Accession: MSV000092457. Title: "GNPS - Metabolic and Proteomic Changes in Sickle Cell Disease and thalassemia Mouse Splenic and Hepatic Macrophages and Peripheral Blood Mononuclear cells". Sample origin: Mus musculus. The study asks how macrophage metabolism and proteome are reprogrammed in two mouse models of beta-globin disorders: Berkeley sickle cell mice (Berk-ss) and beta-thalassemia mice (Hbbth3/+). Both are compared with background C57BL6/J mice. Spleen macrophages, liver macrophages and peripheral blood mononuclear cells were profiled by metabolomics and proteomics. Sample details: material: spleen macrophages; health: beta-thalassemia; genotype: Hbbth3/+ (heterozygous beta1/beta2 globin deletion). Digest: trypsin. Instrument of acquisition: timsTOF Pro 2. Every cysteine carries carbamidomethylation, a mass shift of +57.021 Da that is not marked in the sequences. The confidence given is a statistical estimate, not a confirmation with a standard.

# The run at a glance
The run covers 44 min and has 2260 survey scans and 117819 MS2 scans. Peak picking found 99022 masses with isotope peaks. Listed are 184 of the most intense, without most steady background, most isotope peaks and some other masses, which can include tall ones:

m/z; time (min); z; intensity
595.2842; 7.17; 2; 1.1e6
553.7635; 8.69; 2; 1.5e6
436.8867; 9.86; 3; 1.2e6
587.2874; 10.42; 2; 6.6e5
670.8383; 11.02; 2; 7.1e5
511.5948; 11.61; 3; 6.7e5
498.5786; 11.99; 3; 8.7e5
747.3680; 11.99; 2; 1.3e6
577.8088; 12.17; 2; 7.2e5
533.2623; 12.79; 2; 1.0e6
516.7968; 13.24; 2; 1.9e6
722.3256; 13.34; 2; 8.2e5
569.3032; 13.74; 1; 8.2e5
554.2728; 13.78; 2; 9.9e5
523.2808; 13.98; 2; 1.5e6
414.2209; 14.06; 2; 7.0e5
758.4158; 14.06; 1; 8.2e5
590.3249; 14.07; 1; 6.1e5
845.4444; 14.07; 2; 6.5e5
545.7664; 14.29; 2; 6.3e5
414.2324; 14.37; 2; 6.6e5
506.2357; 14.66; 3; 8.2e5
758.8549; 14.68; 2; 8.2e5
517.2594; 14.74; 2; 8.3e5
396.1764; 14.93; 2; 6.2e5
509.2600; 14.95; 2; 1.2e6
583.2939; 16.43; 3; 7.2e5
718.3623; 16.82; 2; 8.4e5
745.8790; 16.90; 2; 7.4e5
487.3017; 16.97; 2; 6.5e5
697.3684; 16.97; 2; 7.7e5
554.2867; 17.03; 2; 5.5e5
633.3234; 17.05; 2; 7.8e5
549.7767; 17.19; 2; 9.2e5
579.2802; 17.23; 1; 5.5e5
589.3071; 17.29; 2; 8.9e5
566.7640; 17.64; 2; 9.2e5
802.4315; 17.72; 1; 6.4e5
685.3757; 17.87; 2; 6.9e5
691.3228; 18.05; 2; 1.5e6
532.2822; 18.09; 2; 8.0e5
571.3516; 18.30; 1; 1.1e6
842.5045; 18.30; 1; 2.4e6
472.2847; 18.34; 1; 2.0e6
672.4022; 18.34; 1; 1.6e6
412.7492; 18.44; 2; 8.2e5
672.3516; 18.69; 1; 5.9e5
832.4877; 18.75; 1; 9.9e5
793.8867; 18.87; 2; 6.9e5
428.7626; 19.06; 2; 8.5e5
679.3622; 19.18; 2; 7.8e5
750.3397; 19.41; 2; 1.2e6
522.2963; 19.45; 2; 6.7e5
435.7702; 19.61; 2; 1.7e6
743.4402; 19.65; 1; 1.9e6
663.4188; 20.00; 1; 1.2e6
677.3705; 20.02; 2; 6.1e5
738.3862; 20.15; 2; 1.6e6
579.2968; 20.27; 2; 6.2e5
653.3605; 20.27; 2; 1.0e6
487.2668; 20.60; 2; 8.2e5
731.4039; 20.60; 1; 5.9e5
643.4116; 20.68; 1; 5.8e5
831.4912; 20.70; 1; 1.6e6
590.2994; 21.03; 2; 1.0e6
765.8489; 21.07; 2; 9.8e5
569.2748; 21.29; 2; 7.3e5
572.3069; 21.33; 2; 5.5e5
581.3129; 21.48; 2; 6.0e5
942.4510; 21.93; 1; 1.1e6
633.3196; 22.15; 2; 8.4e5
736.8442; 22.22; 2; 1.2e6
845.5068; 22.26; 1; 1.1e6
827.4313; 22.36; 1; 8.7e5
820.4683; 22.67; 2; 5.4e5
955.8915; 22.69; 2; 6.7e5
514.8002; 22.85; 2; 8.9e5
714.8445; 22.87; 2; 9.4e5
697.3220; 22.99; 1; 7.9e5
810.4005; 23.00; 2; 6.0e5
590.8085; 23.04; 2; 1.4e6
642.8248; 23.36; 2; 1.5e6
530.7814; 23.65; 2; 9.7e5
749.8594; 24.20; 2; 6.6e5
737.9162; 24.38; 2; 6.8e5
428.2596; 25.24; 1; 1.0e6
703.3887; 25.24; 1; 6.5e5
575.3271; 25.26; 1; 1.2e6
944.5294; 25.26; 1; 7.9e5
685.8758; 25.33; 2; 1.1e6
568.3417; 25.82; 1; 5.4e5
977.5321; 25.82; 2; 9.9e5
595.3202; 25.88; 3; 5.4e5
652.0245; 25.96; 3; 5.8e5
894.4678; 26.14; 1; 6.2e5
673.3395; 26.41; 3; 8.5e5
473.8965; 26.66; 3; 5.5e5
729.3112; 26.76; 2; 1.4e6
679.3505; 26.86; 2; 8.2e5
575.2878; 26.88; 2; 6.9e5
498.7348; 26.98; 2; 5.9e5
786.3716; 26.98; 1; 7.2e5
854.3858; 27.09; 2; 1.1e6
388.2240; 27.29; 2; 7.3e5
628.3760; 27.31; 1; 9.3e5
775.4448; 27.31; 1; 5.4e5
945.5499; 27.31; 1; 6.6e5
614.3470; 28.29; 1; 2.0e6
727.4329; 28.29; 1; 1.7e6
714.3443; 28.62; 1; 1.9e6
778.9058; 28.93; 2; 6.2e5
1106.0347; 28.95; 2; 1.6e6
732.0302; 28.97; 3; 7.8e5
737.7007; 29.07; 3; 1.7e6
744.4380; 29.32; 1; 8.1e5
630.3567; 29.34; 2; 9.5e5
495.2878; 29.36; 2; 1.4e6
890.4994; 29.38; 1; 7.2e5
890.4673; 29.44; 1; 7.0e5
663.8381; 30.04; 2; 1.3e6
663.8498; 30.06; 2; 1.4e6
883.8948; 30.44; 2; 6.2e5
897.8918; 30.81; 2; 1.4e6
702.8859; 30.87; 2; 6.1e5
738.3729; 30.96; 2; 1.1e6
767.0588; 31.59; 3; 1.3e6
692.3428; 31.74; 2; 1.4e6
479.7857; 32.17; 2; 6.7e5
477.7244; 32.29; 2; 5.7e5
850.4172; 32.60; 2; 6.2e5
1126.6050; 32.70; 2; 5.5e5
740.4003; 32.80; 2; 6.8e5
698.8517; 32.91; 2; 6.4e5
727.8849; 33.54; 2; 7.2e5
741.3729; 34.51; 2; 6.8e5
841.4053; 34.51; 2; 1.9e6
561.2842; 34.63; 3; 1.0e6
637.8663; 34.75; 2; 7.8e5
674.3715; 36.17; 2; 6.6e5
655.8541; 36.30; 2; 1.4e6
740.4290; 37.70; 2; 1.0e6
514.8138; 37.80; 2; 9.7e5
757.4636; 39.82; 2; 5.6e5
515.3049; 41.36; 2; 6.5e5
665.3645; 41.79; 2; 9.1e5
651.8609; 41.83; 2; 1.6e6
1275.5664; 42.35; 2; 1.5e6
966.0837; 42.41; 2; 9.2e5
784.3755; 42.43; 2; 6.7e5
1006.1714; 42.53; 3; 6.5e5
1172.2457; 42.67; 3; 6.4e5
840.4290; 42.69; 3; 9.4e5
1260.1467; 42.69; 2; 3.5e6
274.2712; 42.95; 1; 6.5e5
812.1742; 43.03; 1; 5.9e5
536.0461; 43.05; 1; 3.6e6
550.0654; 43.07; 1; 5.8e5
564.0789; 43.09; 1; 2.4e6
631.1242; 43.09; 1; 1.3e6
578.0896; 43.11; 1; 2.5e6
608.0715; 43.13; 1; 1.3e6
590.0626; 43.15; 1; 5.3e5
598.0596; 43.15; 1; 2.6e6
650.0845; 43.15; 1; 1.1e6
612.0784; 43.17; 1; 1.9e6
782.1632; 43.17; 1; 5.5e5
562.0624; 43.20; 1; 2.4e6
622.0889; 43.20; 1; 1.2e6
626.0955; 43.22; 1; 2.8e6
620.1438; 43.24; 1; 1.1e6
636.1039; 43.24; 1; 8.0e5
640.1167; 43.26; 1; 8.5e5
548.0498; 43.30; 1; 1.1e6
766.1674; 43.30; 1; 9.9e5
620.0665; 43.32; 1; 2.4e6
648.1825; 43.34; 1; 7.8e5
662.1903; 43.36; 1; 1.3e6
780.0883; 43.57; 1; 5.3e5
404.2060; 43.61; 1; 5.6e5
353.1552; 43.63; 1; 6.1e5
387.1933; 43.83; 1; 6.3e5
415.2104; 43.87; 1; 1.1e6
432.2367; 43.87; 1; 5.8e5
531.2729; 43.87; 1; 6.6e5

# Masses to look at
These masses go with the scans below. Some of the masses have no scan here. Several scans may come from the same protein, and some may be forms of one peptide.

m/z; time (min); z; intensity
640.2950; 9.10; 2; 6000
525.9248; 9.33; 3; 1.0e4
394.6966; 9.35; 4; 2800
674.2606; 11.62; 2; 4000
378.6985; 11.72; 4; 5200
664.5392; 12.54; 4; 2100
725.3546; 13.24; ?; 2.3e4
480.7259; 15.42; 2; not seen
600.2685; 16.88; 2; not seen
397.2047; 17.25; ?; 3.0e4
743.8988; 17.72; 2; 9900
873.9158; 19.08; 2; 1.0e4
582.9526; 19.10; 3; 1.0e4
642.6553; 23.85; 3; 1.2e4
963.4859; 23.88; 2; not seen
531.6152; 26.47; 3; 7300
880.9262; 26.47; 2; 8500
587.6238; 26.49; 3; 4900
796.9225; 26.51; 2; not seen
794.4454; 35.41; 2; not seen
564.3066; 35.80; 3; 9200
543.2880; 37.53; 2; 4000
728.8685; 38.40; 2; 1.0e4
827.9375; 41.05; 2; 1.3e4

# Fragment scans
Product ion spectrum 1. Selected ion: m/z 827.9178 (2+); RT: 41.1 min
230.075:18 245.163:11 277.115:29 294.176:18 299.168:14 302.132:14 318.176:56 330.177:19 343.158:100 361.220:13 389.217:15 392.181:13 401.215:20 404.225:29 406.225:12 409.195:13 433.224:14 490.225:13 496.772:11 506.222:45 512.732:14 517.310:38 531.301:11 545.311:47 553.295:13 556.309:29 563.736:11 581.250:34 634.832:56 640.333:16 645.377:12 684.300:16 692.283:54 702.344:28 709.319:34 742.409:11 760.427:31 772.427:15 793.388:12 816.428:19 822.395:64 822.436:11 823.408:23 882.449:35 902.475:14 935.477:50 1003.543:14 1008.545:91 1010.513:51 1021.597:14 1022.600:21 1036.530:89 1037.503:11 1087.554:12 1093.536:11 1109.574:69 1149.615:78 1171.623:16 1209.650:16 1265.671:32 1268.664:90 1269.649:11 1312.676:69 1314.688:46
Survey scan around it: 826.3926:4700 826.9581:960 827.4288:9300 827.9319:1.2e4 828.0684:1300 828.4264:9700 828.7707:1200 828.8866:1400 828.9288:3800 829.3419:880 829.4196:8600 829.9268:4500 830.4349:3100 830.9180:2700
Ion assignments: 581.250: y5 | 709.319: y6 +Q | 822.395: y7 +L | 935.477: y8 +L | 1036.530: y9 +T | 1149.615: y10 +I | 1312.676: y11 +Y | 230.075: b2 +ND | 343.158: b3 +I | 506.222: b4 +Y | 392.181: y3-NH3 | 692.283: y6-NH3 | 702.344: b6-H2O | 299.168: internal LQG
First choice: NDIYITLLQGDFDK
ID confidence: very high, 99%
Runners-up: none found
Protein: Dedicator of cytokinesis protein 2 (Dock2, Q8C3J5)
Another precursor seems to contribute: LGFAGVVQEISFGTTK (2+), giving 389.217: b4 | 406.225: y4 | 553.295: y5 | 772.427: b8 | 882.449: y8 | 1010.513: y9 | 1109.574: y10 | 1265.671: y12

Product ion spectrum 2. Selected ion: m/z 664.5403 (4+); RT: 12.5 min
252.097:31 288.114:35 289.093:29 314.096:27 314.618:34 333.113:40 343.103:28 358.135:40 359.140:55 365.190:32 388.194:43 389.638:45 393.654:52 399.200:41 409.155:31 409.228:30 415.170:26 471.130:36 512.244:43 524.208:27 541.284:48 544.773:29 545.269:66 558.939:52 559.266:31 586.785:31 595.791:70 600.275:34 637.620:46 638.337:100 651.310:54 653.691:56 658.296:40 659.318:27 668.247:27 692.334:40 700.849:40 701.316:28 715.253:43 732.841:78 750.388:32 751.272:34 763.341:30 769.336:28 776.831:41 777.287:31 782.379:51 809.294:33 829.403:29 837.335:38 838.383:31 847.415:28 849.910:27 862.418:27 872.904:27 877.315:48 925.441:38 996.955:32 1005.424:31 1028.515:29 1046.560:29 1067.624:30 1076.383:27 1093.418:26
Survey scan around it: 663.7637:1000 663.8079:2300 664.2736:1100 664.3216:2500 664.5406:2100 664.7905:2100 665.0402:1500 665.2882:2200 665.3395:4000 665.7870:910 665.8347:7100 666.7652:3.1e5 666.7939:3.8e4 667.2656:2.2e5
Ion assignments: 541.284: y4 | 638.337: y5 +P | 544.773: y9(2+) | 659.318: y11(2+) +QT | 732.841: y12(2+) +M(ox) | 782.379: y13(2+) +V | 925.441: y16(2+) +ASQ | 877.315: b7 | 586.785: y10-NH3(2+)
First choice: WSDEQCASQVM(ox)QTGQQHPQTHR
ID confidence: high, 90%
Runners-up: none found
Protein: Dedicator of cytokinesis protein 2 (Dock2, Q8C3J5)

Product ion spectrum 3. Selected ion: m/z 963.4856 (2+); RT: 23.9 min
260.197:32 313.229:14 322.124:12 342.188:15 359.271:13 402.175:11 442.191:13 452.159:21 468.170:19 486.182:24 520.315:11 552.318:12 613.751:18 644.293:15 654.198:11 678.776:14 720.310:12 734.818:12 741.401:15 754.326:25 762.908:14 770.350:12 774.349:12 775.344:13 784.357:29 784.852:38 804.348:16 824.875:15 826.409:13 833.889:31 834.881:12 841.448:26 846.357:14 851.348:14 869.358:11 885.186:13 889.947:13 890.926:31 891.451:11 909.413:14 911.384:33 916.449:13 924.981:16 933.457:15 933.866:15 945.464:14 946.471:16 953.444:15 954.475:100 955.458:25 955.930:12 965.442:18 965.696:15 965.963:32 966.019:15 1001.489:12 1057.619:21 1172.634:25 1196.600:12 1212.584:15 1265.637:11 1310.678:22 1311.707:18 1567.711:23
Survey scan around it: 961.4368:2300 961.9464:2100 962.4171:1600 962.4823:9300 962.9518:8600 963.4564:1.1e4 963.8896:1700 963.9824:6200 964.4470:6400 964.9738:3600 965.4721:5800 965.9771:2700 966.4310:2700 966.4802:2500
Ion assignments: 260.197: y2 +LK | 359.271: y3 +V | 1057.619: y9 | 1172.634: y10 +D | 841.448: y15(2+) | 754.326: b7 | 869.358: b8 +D | 613.751: b11(2+) +GYH | 734.818: b13(2+) +EL | 1567.711: b14 +V | 784.357: b14(2+) | 833.889: b15(2+) +V | 889.947: y16-H2O(2+) | 486.182: b5-H2O | 851.348: b8-H2O | 775.344: b14-H2O(2+) | 824.875: b15-H2O(2+) | 954.475: precursor-H2O(2+)
First choice: EDGTTLHDGYHELVVLK
ID confidence: high, 90%
Runners-up: none found
Protein: Dedicator of cytokinesis protein 2 (Dock2, Q8C3J5)

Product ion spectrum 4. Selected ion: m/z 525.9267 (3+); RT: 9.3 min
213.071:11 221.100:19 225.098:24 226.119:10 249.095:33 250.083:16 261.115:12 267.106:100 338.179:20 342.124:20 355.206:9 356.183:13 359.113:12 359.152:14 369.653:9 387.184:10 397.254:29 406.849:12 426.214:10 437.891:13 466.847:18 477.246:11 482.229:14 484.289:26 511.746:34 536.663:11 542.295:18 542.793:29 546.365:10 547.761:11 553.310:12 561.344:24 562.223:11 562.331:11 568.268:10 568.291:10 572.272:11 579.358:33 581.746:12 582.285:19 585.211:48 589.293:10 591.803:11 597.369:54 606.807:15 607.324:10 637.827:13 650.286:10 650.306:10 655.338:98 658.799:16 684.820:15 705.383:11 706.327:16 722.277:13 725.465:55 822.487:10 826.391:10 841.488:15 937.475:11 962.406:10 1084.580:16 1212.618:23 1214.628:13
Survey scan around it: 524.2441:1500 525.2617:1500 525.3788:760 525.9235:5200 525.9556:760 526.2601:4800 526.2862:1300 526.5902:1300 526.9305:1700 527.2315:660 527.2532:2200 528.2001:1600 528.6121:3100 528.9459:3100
Ion assignments: 397.254: y3 +HLK | 484.289: y4 +S | 597.369: y5 +L | 725.465: y6 +K | 542.295: y9(2+) +DQD | 1212.618: y10 +E | 606.807: y10(2+) | 655.338: y11(2+) +P | 267.106: b2 +EH | 658.799: b11(2+) | 579.358: y5-H2O | 822.487: y7-H2O | 249.095: b2-H2O | 581.746: b10-NH3(2+) | 650.286: b11-NH3(2+) | 706.327: b12-H2O(2+) | 225.098: internal SH | 338.179: internal LSH | 585.211: internal PEDQD
First choice: EHPEDQDKLSHLK
ID confidence: very high, 99%
Runners-up: none found
Protein: Dedicator of cytokinesis protein 2 (Dock2, Q8C3J5)

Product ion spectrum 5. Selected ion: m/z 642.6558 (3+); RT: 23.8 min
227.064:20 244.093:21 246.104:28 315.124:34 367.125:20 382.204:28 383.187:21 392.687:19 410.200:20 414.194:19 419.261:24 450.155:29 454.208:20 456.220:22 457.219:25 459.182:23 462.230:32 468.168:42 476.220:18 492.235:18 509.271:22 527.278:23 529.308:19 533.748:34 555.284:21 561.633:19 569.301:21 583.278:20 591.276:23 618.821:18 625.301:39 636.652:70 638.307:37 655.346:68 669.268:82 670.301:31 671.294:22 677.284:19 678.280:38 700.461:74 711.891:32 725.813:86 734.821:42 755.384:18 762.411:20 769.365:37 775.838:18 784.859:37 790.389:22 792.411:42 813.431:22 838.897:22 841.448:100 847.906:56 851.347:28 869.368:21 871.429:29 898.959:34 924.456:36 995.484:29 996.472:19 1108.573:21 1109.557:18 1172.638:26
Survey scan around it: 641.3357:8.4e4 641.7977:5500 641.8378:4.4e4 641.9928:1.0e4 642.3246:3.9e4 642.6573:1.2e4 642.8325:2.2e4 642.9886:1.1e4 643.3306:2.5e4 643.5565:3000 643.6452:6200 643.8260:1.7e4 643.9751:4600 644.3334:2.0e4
The same neutral mass as scan 3, at another charge and at about the same time. Recurring here: scan 3's b8, b13(2+), y10 and y15(2+).
Ion assignments: 700.461: y6 | 419.261: y7(2+) +H | 529.308: y9(2+) +GY | 1172.638: y10 +D | 655.346: y11(2+) +H | 711.891: y12(2+) +L | 762.411: y13(2+) +T | 841.448: y15(2+) +GT | 898.959: y16(2+) +D | 869.368: b8 | 678.280: b12(2+) | 734.821: b13(2+) +L | 227.064: b2-H2O | 851.347: b8-H2O | 669.268: b12-H2O(2+) | 725.813: b13-H2O(2+) | 636.652: precursor-H2O(3+)
First choice: EDGTTLHDGYHELVVLK
ID confidence: very high, 99%
Runners-up: none found
Protein: Dedicator of cytokinesis protein 2 (Dock2, Q8C3J5)

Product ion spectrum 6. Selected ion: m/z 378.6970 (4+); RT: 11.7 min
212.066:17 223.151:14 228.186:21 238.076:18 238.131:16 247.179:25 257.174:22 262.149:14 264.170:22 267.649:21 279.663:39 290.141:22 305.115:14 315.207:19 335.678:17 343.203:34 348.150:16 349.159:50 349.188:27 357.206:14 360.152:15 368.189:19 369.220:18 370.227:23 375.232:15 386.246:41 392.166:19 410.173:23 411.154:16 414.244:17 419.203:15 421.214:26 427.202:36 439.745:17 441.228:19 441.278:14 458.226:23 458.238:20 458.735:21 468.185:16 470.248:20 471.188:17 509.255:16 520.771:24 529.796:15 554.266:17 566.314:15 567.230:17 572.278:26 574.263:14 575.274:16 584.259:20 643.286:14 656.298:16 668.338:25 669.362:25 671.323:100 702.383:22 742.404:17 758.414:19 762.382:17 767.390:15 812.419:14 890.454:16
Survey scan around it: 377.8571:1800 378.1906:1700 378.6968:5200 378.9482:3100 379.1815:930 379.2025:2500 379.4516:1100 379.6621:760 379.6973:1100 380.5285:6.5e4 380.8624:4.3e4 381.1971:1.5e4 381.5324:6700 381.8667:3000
Ion assignments: 290.141: y2 +DR | 427.202: y3 +H | 574.263: y4 +F | 671.323: y5 +P | 343.203: b3 +RVS | 458.238: b4 +D | 572.278: b5 +N | 410.173: y3-NH3 | 554.266: b5-H2O | 668.338: b6-NH3 | 228.186: a2 | 315.207: a3
First choice: RVSDNLRPFHDR
ID confidence: very high, 99%
Runners-up: none found
Protein: Dedicator of cytokinesis protein 2 (Dock2, Q8C3J5)

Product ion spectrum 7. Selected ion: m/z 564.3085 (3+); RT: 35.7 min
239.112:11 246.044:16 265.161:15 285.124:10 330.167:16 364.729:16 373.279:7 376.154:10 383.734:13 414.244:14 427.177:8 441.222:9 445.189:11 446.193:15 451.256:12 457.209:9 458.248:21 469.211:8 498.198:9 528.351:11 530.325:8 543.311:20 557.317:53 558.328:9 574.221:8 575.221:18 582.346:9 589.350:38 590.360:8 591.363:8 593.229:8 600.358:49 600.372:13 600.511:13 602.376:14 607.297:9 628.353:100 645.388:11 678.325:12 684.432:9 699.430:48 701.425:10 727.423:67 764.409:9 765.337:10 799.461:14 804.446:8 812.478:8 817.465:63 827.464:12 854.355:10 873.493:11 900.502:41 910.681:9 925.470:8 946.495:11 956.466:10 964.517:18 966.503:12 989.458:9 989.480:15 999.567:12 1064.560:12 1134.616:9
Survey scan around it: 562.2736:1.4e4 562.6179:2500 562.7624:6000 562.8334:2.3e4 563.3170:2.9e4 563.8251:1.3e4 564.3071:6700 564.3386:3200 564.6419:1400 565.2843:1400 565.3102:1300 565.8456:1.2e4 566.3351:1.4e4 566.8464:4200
Ion assignments: 373.279: y3 +IIK | 589.350: y5 +TD | 817.465: y7 +DI | 1134.616: y10 +AVM(ox) | 458.248: b4 | 557.317: b5 +V | 628.353: b6 +A | 727.423: b7 +V | 989.480: b9 +M(ox)D | 684.432: y6-H2O | 799.461: y7-H2O | 900.502: y8-CH4SO | 946.495: y8-H2O | 999.567: y9-CH4SO | 441.222: b4-NH3 | 600.358: a6 | 699.430: a7 | 330.167: internal DIT | 376.154: internal M(ox)DI | 445.189: internal DITD
First choice: RPFGVAVM(ox)DITDIIK
ID confidence: very high, 99%
Runners-up: none found
Protein: Dedicator of cytokinesis protein 2 (Dock2, Q8C3J5)

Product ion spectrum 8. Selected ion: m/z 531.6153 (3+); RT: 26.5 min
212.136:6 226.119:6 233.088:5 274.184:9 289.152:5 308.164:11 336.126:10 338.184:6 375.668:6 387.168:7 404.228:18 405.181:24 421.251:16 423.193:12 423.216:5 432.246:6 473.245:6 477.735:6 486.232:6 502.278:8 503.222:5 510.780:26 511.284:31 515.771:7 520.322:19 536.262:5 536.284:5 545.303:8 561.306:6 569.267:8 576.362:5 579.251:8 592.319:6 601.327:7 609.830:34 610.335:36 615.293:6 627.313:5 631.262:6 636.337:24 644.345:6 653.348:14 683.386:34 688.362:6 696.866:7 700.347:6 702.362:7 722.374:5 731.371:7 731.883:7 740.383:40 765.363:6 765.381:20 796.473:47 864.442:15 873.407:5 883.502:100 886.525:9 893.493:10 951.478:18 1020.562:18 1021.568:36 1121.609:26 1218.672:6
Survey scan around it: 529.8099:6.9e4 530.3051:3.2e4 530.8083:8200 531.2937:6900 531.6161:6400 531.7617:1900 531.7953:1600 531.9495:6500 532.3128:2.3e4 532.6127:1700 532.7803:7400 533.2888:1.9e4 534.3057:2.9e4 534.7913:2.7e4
Ion assignments: 274.184: y2 +VR | 421.251: y3 +F | 520.322: y4 +V | 683.386: y5 +Y | 796.473: y6 +L | 883.502: y7 +S | 1020.562: y8 +H | 510.780: y8(2+) | 1121.609: y9 +T | 561.306: y9(2+) | 1218.672: y10 +P | 609.830: y10(2+) | 653.348: y11(2+) +S | 696.866: y12(2+) +S | 740.383: y13(2+) +S | 404.228: y3-NH3 | 502.278: y8-NH3(2+) | 601.327: y10-NH3(2+) | 644.345: y11-H2O(2+) | 688.362: y12-NH3(2+) | 731.371: y13-H2O(2+) | 338.184: internal HSL | 536.284: internal PTHSL | 511.284: y8(2+) M+1 | 610.335: y10(2+) M+1
First choice: ISSSPTHSLYVFVR
ID confidence: very high, 99%
Runners-up: none found
Protein: Dedicator of cytokinesis protein 2 (Dock2, Q8C3J5)

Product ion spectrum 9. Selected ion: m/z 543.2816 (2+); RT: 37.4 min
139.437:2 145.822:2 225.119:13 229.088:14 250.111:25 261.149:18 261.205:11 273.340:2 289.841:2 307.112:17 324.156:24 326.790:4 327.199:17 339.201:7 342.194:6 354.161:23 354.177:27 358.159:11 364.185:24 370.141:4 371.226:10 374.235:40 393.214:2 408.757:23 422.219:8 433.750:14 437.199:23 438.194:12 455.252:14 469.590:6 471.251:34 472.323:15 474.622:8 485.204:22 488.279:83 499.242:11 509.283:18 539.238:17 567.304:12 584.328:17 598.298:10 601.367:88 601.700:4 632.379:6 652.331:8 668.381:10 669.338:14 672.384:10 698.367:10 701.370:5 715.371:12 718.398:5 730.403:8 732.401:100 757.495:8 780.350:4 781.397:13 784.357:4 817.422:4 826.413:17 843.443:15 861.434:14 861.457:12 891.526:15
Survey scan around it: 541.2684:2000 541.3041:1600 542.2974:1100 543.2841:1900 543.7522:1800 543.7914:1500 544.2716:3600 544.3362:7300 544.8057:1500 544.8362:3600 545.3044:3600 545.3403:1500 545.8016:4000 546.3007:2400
Ion assignments: 374.235: y3 +NLK | 488.279: y4 +N | 601.367: y5 +L | 732.401: y6 +M | 861.457: y7 +E | 225.119: b2 +(pyro)-EI | 354.161: b3 +E | 485.204: b4 +M | 598.298: b5 +L | 471.251: y4-NH3 | 584.328: y5-NH3 | 715.371: y6-NH3 | 843.443: y7-H2O | 422.219: y7-H2O(2+)
First choice: (pyro)-EIEMLNNLK
ID confidence: low, 50%
Runners-up: none found
Protein: Dedicator of cytokinesis protein 2 (Dock2, Q8C3J5), if the peptide is right

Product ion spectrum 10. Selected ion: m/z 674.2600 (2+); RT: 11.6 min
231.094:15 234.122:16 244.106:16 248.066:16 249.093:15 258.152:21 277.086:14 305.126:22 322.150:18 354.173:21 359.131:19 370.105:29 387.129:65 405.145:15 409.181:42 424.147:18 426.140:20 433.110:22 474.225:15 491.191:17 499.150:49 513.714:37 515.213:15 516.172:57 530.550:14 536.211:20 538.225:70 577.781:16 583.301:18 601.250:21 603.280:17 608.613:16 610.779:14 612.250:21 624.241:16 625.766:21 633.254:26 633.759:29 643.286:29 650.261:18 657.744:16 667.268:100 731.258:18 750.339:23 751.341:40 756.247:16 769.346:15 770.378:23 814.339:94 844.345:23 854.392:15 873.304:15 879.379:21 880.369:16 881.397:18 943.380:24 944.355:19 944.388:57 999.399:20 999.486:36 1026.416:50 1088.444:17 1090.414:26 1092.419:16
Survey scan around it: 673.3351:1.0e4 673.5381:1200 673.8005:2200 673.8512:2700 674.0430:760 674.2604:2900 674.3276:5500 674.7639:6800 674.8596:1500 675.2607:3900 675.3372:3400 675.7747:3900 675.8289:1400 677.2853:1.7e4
Ion assignments: 322.150: y2 +M(ox)R | 409.181: y3 +S | 538.225: y4 +E | 667.268: y5 +E | 814.339: y6 +F | 943.380: y7 +E | 1090.414: y8 +M(ox) | 405.145: b3 +EQM(ox) | 305.126: y2-NH3 | 474.225: y4-CH4SO | 750.339: y6-CH4SO | 879.379: y7-CH4SO | 1026.416: y8-CH4SO | 387.129: b3-H2O | 516.172: b4-H2O
First choice: EQM(ox)EFEESM(ox)R
ID confidence: very high, 99%
Runners-up: none found
Protein: Dedicator of cytokinesis protein 2 (Dock2, Q8C3J5)

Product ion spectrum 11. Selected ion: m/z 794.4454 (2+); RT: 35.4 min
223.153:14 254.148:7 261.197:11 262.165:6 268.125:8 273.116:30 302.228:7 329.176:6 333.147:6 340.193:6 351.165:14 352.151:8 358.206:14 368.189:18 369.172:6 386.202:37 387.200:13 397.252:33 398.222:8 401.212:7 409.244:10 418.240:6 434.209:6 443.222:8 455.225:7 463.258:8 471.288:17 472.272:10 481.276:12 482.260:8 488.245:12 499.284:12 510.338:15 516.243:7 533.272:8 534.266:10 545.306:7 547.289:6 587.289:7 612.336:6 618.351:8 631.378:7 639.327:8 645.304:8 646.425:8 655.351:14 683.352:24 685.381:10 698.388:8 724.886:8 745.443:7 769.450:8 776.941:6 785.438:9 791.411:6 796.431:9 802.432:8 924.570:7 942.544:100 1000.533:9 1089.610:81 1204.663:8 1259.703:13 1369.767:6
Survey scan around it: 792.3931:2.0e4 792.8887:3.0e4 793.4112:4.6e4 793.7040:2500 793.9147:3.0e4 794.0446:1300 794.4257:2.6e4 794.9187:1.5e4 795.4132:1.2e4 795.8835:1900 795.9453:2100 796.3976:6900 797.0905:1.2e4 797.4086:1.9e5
Ion assignments: 397.252: y3 +HLK | 510.338: y4 +I | 942.544: y8 | 1089.610: y9 +F | 545.306: y9(2+) | 1259.703: y11 +GI | 329.176: b3 +LSQ | 386.202: b4 +G | 499.284: b5 +I | 463.258: y8-NH3(2+) | 1369.767: y12-H2O | 685.381: y12-H2O(2+) | 368.189: b4-H2O | 369.172: b4-NH3 | 481.276: b5-H2O | 482.260: b5-NH3 | 358.206: a4 | 471.288: a5 | 785.438: precursor-H2O(2+) | 273.116: internal SQG | 683.352: internal PTSFIH
First choice: LSQGIFPTSFIHLK
ID confidence: high, 90%
Runners-up: none found
Protein: Dedicator of cytokinesis protein 2 (Dock2, Q8C3J5)

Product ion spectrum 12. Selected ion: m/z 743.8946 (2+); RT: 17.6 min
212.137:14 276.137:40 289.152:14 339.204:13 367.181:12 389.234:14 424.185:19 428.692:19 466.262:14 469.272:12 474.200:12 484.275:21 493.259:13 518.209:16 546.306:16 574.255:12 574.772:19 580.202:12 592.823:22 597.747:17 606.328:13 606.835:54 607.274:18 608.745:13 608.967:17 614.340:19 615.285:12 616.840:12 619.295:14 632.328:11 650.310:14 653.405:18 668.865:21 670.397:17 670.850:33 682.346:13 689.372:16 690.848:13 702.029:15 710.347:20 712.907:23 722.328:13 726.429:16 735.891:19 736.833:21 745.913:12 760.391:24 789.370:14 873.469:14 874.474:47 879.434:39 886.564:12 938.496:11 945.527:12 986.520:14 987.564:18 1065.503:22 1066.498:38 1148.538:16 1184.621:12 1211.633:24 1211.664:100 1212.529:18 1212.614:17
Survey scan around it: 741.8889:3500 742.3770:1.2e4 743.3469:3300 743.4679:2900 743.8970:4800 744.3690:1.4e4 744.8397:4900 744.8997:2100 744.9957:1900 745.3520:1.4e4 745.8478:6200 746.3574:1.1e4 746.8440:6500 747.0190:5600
Ion assignments: 389.234: y3 +LEK | 632.328: y5 +EN | 760.391: y6 +Q | 873.469: y7 +L | 1211.664: y10 +PQL | 276.137: b2 +M(ox)K | 614.340: b5 +PQL | 1211.633: b10 | 606.328: b10(2+) | 670.850: b11(2+) +E | 339.204: internal PQL | 484.275: internal LLQE
First choice: M(ox)KPQLLQENLEK
ID confidence: very high, 99%
Runners-up: none found
Protein: Dedicator of cytokinesis protein 2 (Dock2, Q8C3J5)

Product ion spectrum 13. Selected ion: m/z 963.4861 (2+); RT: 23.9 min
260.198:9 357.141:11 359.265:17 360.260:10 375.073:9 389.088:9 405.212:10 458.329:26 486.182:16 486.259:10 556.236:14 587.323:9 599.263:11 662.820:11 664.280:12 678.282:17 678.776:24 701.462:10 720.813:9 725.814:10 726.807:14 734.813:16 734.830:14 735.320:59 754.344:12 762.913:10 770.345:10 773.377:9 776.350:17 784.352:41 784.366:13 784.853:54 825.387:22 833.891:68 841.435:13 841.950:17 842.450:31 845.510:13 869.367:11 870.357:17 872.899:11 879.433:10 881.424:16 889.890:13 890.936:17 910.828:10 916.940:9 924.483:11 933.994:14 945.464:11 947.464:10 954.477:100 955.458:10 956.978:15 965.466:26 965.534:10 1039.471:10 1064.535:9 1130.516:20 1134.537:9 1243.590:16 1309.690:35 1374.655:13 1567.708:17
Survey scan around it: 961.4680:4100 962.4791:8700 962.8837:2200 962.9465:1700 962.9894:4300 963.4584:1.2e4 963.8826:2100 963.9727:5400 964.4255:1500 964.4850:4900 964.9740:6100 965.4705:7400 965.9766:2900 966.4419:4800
The same precursor as scan 3 and at about the same time. The peaks in common include that scan's b8, b13(2+), b14, b14(2+), b15(2+), y2, y3 and y15(2+).
Ion assignments: 260.198: y2 +LK | 359.265: y3 +V | 458.329: y4 +V | 1309.690: y11 | 841.435: y15(2+) | 754.344: b7 | 869.367: b8 +D | 678.282: b12(2+) | 734.813: b13(2+) +L | 1567.708: b14 +V | 784.352: b14(2+) | 833.891: b15(2+) +V | 486.182: b5-H2O | 599.263: b6-H2O | 725.814: b13-H2O(2+) | 881.424: b16-H2O(2+) | 954.477: precursor-H2O(2+) | 784.853: b14(2+) M+1
First choice: EDGTTLHDGYHELVVLK
ID confidence: very high, 99%
Runners-up: none found
Protein: Dedicator of cytokinesis protein 2 (Dock2, Q8C3J5)

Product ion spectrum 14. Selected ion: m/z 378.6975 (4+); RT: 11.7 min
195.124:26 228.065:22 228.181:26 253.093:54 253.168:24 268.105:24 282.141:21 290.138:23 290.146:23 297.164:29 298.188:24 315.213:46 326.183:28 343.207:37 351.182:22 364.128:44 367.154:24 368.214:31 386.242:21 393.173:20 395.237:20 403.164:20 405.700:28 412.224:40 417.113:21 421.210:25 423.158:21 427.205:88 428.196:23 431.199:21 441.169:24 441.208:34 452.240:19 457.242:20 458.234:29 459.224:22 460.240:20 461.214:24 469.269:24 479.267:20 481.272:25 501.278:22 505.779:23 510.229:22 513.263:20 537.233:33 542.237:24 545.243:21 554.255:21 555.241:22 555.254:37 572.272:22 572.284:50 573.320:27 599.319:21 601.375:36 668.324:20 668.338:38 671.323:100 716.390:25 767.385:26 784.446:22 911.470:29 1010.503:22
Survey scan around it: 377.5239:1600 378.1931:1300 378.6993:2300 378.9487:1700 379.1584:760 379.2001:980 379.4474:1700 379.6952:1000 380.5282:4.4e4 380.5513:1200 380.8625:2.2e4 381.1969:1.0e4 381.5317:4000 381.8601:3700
Same precursor as scan 6 and at about the same time. Recurring here: scan 6's b3, b4, b5, y2, y3 and y5.
Ion assignments: 290.146: y2 +DR | 427.205: y3 +H | 671.323: y5 +PF | 343.207: b3 +RVS | 458.234: b4 +D | 572.284: b5 +N | 405.700: y6-NH3(2+) | 326.183: b3-NH3 | 441.208: b4-NH3 | 555.254: b5-NH3 | 668.338: b6-NH3 | 412.224: b7-H2O(2+) | 228.181: a2 | 315.213: a3
First choice: RVSDNLRPFHDR
ID confidence: very high, 99%
Runners-up: none found
Protein: Dedicator of cytokinesis protein 2 (Dock2, Q8C3J5)

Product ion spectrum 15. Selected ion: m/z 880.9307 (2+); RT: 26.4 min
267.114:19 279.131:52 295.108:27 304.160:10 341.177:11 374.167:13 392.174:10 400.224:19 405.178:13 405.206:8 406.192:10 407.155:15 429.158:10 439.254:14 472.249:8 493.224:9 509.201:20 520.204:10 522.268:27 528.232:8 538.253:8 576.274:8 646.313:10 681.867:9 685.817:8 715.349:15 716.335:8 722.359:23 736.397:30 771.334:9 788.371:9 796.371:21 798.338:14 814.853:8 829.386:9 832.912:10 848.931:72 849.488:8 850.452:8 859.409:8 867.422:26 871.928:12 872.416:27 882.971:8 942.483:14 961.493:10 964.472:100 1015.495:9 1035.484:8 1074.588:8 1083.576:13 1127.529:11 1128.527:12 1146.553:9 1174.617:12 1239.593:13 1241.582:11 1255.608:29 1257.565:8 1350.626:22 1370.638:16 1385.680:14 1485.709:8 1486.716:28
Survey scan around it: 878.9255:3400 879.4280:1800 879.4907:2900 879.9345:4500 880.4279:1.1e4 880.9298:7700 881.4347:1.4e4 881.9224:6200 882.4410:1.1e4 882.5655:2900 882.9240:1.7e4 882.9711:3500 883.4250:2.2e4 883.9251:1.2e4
Ion assignments: 522.268: y4 | 736.397: y6 +TL | 849.488: y7 +L | 1083.576: y9 +AY | 1485.709: y13 | 405.178: b3 +KM(ox)E | 520.204: b4 +D | 1239.593: b11 | 848.931: precursor-CH4SO(2+) | 871.928: precursor-H2O(2+) | 872.416: precursor-NH3(2+)
First choice: KM(ox)EDASAYLTLPSYR
ID confidence: very high, 99%
Runners-up: none found
Protein: Dedicator of cytokinesis protein 2 (Dock2, Q8C3J5)

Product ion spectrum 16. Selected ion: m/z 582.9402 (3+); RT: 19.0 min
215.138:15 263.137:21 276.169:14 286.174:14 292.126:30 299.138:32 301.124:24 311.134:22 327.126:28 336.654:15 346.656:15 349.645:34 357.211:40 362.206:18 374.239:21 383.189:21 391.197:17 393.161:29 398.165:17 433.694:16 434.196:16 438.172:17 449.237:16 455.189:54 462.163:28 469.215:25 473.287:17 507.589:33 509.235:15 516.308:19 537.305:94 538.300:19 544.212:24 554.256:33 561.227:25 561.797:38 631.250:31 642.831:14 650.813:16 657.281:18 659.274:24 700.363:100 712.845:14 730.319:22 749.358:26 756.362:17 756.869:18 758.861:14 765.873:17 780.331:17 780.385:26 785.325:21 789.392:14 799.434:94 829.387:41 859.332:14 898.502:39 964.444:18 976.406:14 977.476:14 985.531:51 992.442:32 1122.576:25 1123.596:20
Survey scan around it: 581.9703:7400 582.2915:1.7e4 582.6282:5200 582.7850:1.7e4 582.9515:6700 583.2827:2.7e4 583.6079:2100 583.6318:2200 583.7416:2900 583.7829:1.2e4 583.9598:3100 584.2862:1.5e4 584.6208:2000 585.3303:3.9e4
Ion assignments: 374.239: y3 +QVK | 537.305: y4 +Y | 700.363: y5 +Y | 799.434: y6 +V | 898.502: y7 +V | 985.531: y8 +S | 1122.576: y9 +H | 561.797: y9(2+) | 462.163: b4 | 357.211: y3-NH3 | 756.362: y12-NH3(2+) | 829.387: y13-H2O(2+) | 398.165: b4-CH4SO | 561.227: b5-CH4SO | 286.174: internal SVV | 362.206: internal VVY | 391.197: internal YQV | 449.237: internal SVVY | 455.189: internal YYQ | 544.212: internal NEYH | 554.256: internal VYYQ | 756.869: y12-NH3(2+) M+1
First choice: AM(ox)NEYHSVVYYQVK
ID confidence: very high, 99%
Runners-up: none found
Protein: Dedicator of cytokinesis protein 2 (Dock2, Q8C3J5)

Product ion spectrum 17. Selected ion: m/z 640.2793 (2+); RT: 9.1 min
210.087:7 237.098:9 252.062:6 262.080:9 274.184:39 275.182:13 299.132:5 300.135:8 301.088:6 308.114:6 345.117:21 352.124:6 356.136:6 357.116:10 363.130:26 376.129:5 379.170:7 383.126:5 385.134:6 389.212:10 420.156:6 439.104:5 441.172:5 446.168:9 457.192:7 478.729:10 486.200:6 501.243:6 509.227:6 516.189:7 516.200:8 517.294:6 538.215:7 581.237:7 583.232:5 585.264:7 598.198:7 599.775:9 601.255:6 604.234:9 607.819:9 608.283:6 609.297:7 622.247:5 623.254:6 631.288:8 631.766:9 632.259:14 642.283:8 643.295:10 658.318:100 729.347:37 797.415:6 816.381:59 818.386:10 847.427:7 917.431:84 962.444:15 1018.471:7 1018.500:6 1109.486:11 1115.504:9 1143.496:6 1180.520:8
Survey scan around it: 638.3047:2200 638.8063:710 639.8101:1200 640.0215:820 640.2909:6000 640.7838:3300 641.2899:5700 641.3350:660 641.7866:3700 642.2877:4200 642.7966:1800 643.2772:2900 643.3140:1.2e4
Ion assignments: 274.184: y2 +VR | 389.212: y3 +D | 658.318: y6 +PGD | 729.347: y7 +A | 816.381: y8 +S | 917.431: y9 +T | 1018.471: y10 +T | 262.080: b2 +M(ox)N | 363.130: b3 +T | 622.247: b6 +TSA | 1115.504: y11-NH3 | 299.132: b3-CH4SO | 345.117: b3-H2O | 446.168: b4-H2O | 604.234: b6-H2O | 608.283: precursor-CH4SO(2+) | 631.766: precursor-NH3(2+) | 385.134: internal PGDD
First choice: M(ox)NTTSAPGDDVR
ID confidence: very high, 99%
Runners-up: none found
Protein: Dedicator of cytokinesis protein 2 (Dock2, Q8C3J5)

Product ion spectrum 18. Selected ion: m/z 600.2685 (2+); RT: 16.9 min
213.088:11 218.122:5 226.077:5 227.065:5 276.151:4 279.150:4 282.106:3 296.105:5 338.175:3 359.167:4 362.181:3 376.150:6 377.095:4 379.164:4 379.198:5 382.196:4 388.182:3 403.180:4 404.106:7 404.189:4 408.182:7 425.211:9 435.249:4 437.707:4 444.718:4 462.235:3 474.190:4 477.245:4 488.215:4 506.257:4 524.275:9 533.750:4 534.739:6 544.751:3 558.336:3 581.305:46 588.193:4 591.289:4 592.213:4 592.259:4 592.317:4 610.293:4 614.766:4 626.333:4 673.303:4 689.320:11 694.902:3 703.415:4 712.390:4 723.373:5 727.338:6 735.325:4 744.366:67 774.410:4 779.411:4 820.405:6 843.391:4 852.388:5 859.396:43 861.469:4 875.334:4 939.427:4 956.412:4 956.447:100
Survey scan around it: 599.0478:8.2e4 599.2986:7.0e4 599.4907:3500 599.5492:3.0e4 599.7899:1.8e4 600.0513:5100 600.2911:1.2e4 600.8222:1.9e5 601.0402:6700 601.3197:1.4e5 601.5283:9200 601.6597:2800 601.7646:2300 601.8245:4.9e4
Ion assignments: 425.211: y3 +YSR | 524.275: y4 +V | 581.305: y5 +G | 744.366: y6 +Y | 859.396: y7 +D | 956.447: y8 +P | 408.182: y3-NH3 | 727.338: y6-NH3 | 939.427: y8-NH3 | 533.750: y9-H2O(2+) | 227.065: b2-NH3 | 213.088: internal PD | 376.150: internal PDY
First choice: DQPDYGVYSR
ID confidence: very high, 99%
Runners-up: none found
Protein: Dedicator of cytokinesis protein 2 (Dock2, Q8C3J5)

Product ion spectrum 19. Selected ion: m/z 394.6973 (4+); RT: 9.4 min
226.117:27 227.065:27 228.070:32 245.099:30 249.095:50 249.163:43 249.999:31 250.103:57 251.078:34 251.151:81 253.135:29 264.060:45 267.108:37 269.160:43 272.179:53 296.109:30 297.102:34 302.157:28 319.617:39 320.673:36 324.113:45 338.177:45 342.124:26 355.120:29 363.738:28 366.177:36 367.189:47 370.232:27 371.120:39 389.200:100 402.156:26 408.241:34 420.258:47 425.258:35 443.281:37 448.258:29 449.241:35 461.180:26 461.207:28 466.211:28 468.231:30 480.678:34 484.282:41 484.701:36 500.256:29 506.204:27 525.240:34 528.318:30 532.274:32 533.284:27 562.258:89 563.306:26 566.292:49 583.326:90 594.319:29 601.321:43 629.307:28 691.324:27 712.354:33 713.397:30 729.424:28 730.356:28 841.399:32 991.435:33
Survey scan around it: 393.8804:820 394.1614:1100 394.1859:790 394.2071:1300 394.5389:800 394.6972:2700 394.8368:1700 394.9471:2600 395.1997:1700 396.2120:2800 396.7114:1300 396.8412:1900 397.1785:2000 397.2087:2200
Ion assignments: 484.282: y4 | 267.108: b2 +EH | 533.284: y9-H2O(2+) | 249.095: b2-H2O
First choice: EHPEDQDKLSHLK
ID confidence: low, 60%
Runners-up: none found
Protein: Dedicator of cytokinesis protein 2 (Dock2, Q8C3J5), if the peptide is right

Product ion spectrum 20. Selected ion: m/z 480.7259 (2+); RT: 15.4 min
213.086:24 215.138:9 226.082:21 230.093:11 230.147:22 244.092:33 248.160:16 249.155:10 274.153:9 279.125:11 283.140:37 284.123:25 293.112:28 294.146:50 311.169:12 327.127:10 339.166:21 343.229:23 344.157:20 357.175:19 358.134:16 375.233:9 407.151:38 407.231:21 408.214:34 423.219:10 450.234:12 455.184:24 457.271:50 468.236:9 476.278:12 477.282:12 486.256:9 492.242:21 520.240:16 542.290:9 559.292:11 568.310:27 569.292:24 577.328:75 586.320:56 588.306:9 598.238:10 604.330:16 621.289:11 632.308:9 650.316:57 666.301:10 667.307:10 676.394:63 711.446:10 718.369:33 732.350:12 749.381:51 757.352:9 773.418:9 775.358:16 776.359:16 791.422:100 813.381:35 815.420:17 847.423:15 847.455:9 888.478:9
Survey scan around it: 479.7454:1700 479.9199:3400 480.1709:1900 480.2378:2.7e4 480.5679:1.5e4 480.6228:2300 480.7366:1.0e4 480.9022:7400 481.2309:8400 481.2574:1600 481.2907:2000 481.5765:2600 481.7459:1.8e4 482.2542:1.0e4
Ion assignments: 294.146: y2 +M(ox)K | 407.231: y3 +I | 650.316: y5 +EN | 813.381: y6 +Y | 667.307: b5 | 586.320: y5-CH4SO | 632.308: y5-H2O | 749.381: y6-CH4SO | 283.140: a2
First choice: FYENIM(ox)K
ID confidence: very high, 98%
Runners-up: none found
Protein: Dedicator of cytokinesis protein 2 (Dock2, Q8C3J5)

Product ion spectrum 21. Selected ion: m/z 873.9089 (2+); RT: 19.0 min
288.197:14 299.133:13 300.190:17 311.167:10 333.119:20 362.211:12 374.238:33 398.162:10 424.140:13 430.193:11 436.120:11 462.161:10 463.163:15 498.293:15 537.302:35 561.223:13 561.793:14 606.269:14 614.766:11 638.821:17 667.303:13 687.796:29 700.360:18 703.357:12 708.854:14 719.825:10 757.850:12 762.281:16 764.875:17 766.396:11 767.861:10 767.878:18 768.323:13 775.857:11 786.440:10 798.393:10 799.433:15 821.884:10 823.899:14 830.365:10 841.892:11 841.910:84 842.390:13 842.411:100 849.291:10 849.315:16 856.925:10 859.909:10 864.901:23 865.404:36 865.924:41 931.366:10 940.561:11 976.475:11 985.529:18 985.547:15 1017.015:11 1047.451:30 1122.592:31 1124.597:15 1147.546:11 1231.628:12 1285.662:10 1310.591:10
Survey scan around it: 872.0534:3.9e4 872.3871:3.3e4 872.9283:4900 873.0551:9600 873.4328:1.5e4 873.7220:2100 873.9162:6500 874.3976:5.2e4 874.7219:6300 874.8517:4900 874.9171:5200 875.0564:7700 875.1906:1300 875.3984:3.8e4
Same neutral mass as scan 16, in a different charge state and at about the same time. Recurring here: scan 16's b4, y3, y4, y5, y6, y8, y9 and y9(2+).
Ion assignments: 374.238: y3 +QVK | 537.302: y4 +Y | 700.360: y5 +Y | 799.433: y6 +V | 985.529: y8 +SV | 1122.592: y9 +H | 561.793: y9(2+) | 1285.662: y10 +Y | 764.875: y12(2+) +NE | 333.119: b3 +AM(ox)N | 462.161: b4 +E | 762.281: b6 +YH | 849.315: b7 +S | 1047.451: b9 +VV | 398.162: b4-CH4SO | 931.366: b8-NH3 | 841.910: precursor-CH4SO(2+) | 864.901: precursor-H2O(2+) | 865.404: precursor-NH3(2+) | 842.411: precursor-CH4SO(2+) M+1
First choice: AM(ox)NEYHSVVYYQVK
ID confidence: very high, 99%
Runners-up: none found
Protein: Dedicator of cytokinesis protein 2 (Dock2, Q8C3J5)

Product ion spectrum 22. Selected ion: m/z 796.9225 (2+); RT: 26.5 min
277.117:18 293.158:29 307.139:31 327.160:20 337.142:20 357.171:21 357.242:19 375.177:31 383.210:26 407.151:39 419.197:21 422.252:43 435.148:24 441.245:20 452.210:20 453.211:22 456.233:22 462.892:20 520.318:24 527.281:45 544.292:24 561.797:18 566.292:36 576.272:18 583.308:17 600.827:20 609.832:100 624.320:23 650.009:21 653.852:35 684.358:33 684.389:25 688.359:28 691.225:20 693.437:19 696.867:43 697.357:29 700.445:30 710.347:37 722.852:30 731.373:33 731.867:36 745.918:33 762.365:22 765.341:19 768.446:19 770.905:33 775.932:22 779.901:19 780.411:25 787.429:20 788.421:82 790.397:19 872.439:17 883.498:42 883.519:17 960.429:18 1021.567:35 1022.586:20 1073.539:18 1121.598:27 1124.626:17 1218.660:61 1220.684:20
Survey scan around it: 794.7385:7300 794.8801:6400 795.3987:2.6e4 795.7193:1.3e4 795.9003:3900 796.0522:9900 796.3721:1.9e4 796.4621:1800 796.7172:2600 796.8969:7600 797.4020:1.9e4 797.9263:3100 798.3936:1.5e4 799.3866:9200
The same neutral mass as scan 8, in a different charge state and at about the same time. Recurring here: that scan's y4, y7, y9, y10, y10(2+) and y12(2+).
Ion assignments: 520.318: y4 | 883.498: y7 +SLY | 1121.598: y9 +TH | 1218.660: y10 +P | 609.832: y10(2+) | 696.867: y12(2+) +SS | 710.347: b7 | 1073.539: b10 +SLY | 600.827: y10-H2O(2+) | 688.359: y12-NH3(2+) | 731.373: y13-H2O(2+) | 731.867: y13-NH3(2+) | 357.171: b4-H2O | 788.421: precursor-NH3(2+)
First choice: ISSSPTHSLYVFVR
ID confidence: high, 90%
Runners-up: none found
Protein: Dedicator of cytokinesis protein 2 (Dock2, Q8C3J5)

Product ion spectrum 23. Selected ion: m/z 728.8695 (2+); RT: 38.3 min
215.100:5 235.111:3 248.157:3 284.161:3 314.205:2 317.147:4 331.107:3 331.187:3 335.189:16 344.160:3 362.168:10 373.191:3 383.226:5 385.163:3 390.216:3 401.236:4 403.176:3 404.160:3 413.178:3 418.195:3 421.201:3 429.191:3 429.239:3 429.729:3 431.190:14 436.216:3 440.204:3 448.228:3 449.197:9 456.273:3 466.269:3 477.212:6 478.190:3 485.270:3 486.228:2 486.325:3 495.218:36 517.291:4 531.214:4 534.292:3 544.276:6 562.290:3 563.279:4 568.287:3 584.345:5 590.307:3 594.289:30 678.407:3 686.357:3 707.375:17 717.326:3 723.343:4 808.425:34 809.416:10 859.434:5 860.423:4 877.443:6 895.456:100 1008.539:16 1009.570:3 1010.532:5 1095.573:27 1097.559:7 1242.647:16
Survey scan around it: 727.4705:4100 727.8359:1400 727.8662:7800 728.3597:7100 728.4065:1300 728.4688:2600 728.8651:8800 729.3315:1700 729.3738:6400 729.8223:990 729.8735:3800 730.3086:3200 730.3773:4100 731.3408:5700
Ion assignments: 248.157: y2 +TK | 335.189: y3 +S | 495.218: y4 +C | 594.289: y5 +V | 707.375: y6 +L | 808.425: y7 +T | 895.456: y8 +S | 448.228: y8(2+) | 1008.539: y9 +I | 1095.573: y10 +S | 1242.647: y11 +F | 215.100: b2 +DV | 362.168: b3 +F | 449.197: b4 +S | 562.290: b5 +I | 477.212: y4-H2O | 478.190: y4-NH3 | 877.443: y8-H2O | 344.160: b3-H2O | 431.190: b4-H2O | 544.276: b5-H2O | 534.292: a5 | 314.205: internal TLV | 373.191: internal LVC | 401.236: internal STLV
First choice: DVFSISTLVCSTK
ID confidence: very high, 99%
Runners-up: none found
Protein: Dedicator of cytokinesis protein 2 (Dock2, Q8C3J5)

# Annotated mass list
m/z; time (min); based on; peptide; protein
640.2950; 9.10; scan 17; M(ox)NTTSAPGDDVR; Dock2
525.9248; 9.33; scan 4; EHPEDQDKLSHLK; Dock2
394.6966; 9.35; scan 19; EHPEDQDKLSHLK (uncertain); Dock2, if the peptide is right
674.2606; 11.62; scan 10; EQM(ox)EFEESM(ox)R; Dock2
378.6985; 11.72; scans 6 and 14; RVSDNLRPFHDR; Dock2
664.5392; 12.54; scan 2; WSDEQCASQVM(ox)QTGQQHPQTHR; Dock2
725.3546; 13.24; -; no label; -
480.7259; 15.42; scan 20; FYENIM(ox)K; Dock2
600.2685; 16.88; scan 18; DQPDYGVYSR; Dock2
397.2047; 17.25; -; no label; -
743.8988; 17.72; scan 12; M(ox)KPQLLQENLEK; Dock2
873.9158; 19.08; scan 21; AM(ox)NEYHSVVYYQVK; Dock2
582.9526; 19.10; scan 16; AM(ox)NEYHSVVYYQVK; Dock2
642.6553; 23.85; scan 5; EDGTTLHDGYHELVVLK; Dock2
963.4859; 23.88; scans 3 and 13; EDGTTLHDGYHELVVLK; Dock2
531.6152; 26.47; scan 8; ISSSPTHSLYVFVR; Dock2
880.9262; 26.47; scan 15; KM(ox)EDASAYLTLPSYR; Dock2
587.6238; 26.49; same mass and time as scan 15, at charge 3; KM(ox)EDASAYLTLPSYR; Dock2
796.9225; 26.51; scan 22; ISSSPTHSLYVFVR; Dock2
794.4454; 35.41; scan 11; LSQGIFPTSFIHLK; Dock2
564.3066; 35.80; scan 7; RPFGVAVM(ox)DITDIIK; Dock2
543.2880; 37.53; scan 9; (pyro)-EIEMLNNLK (uncertain); Dock2, if the peptide is right
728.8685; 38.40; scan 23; DVFSISTLVCSTK; Dock2
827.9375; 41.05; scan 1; NDIYITLLQGDFDK; Dock2

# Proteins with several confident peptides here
- Scans 1, 2, 3, 4, 5, 6, 7, 8, 10, 11, 12, 13, 14, 15, 16, 17, 18, 20, 21, 22 and 23: 16 peptides of Dedicator of cytokinesis protein 2 (Dock2, Q8C3J5). These scans cover residues 54-67, 205-228, 321-335, 424-437, 472-485, 537-553, 558-572, 598-610, 625-636, 762-771, 1252-1273, 1327-1333, 1387-1398, 1557-1569 and 1589-1600 of its 1828 residues. Scans 9 and 19 may belong here too.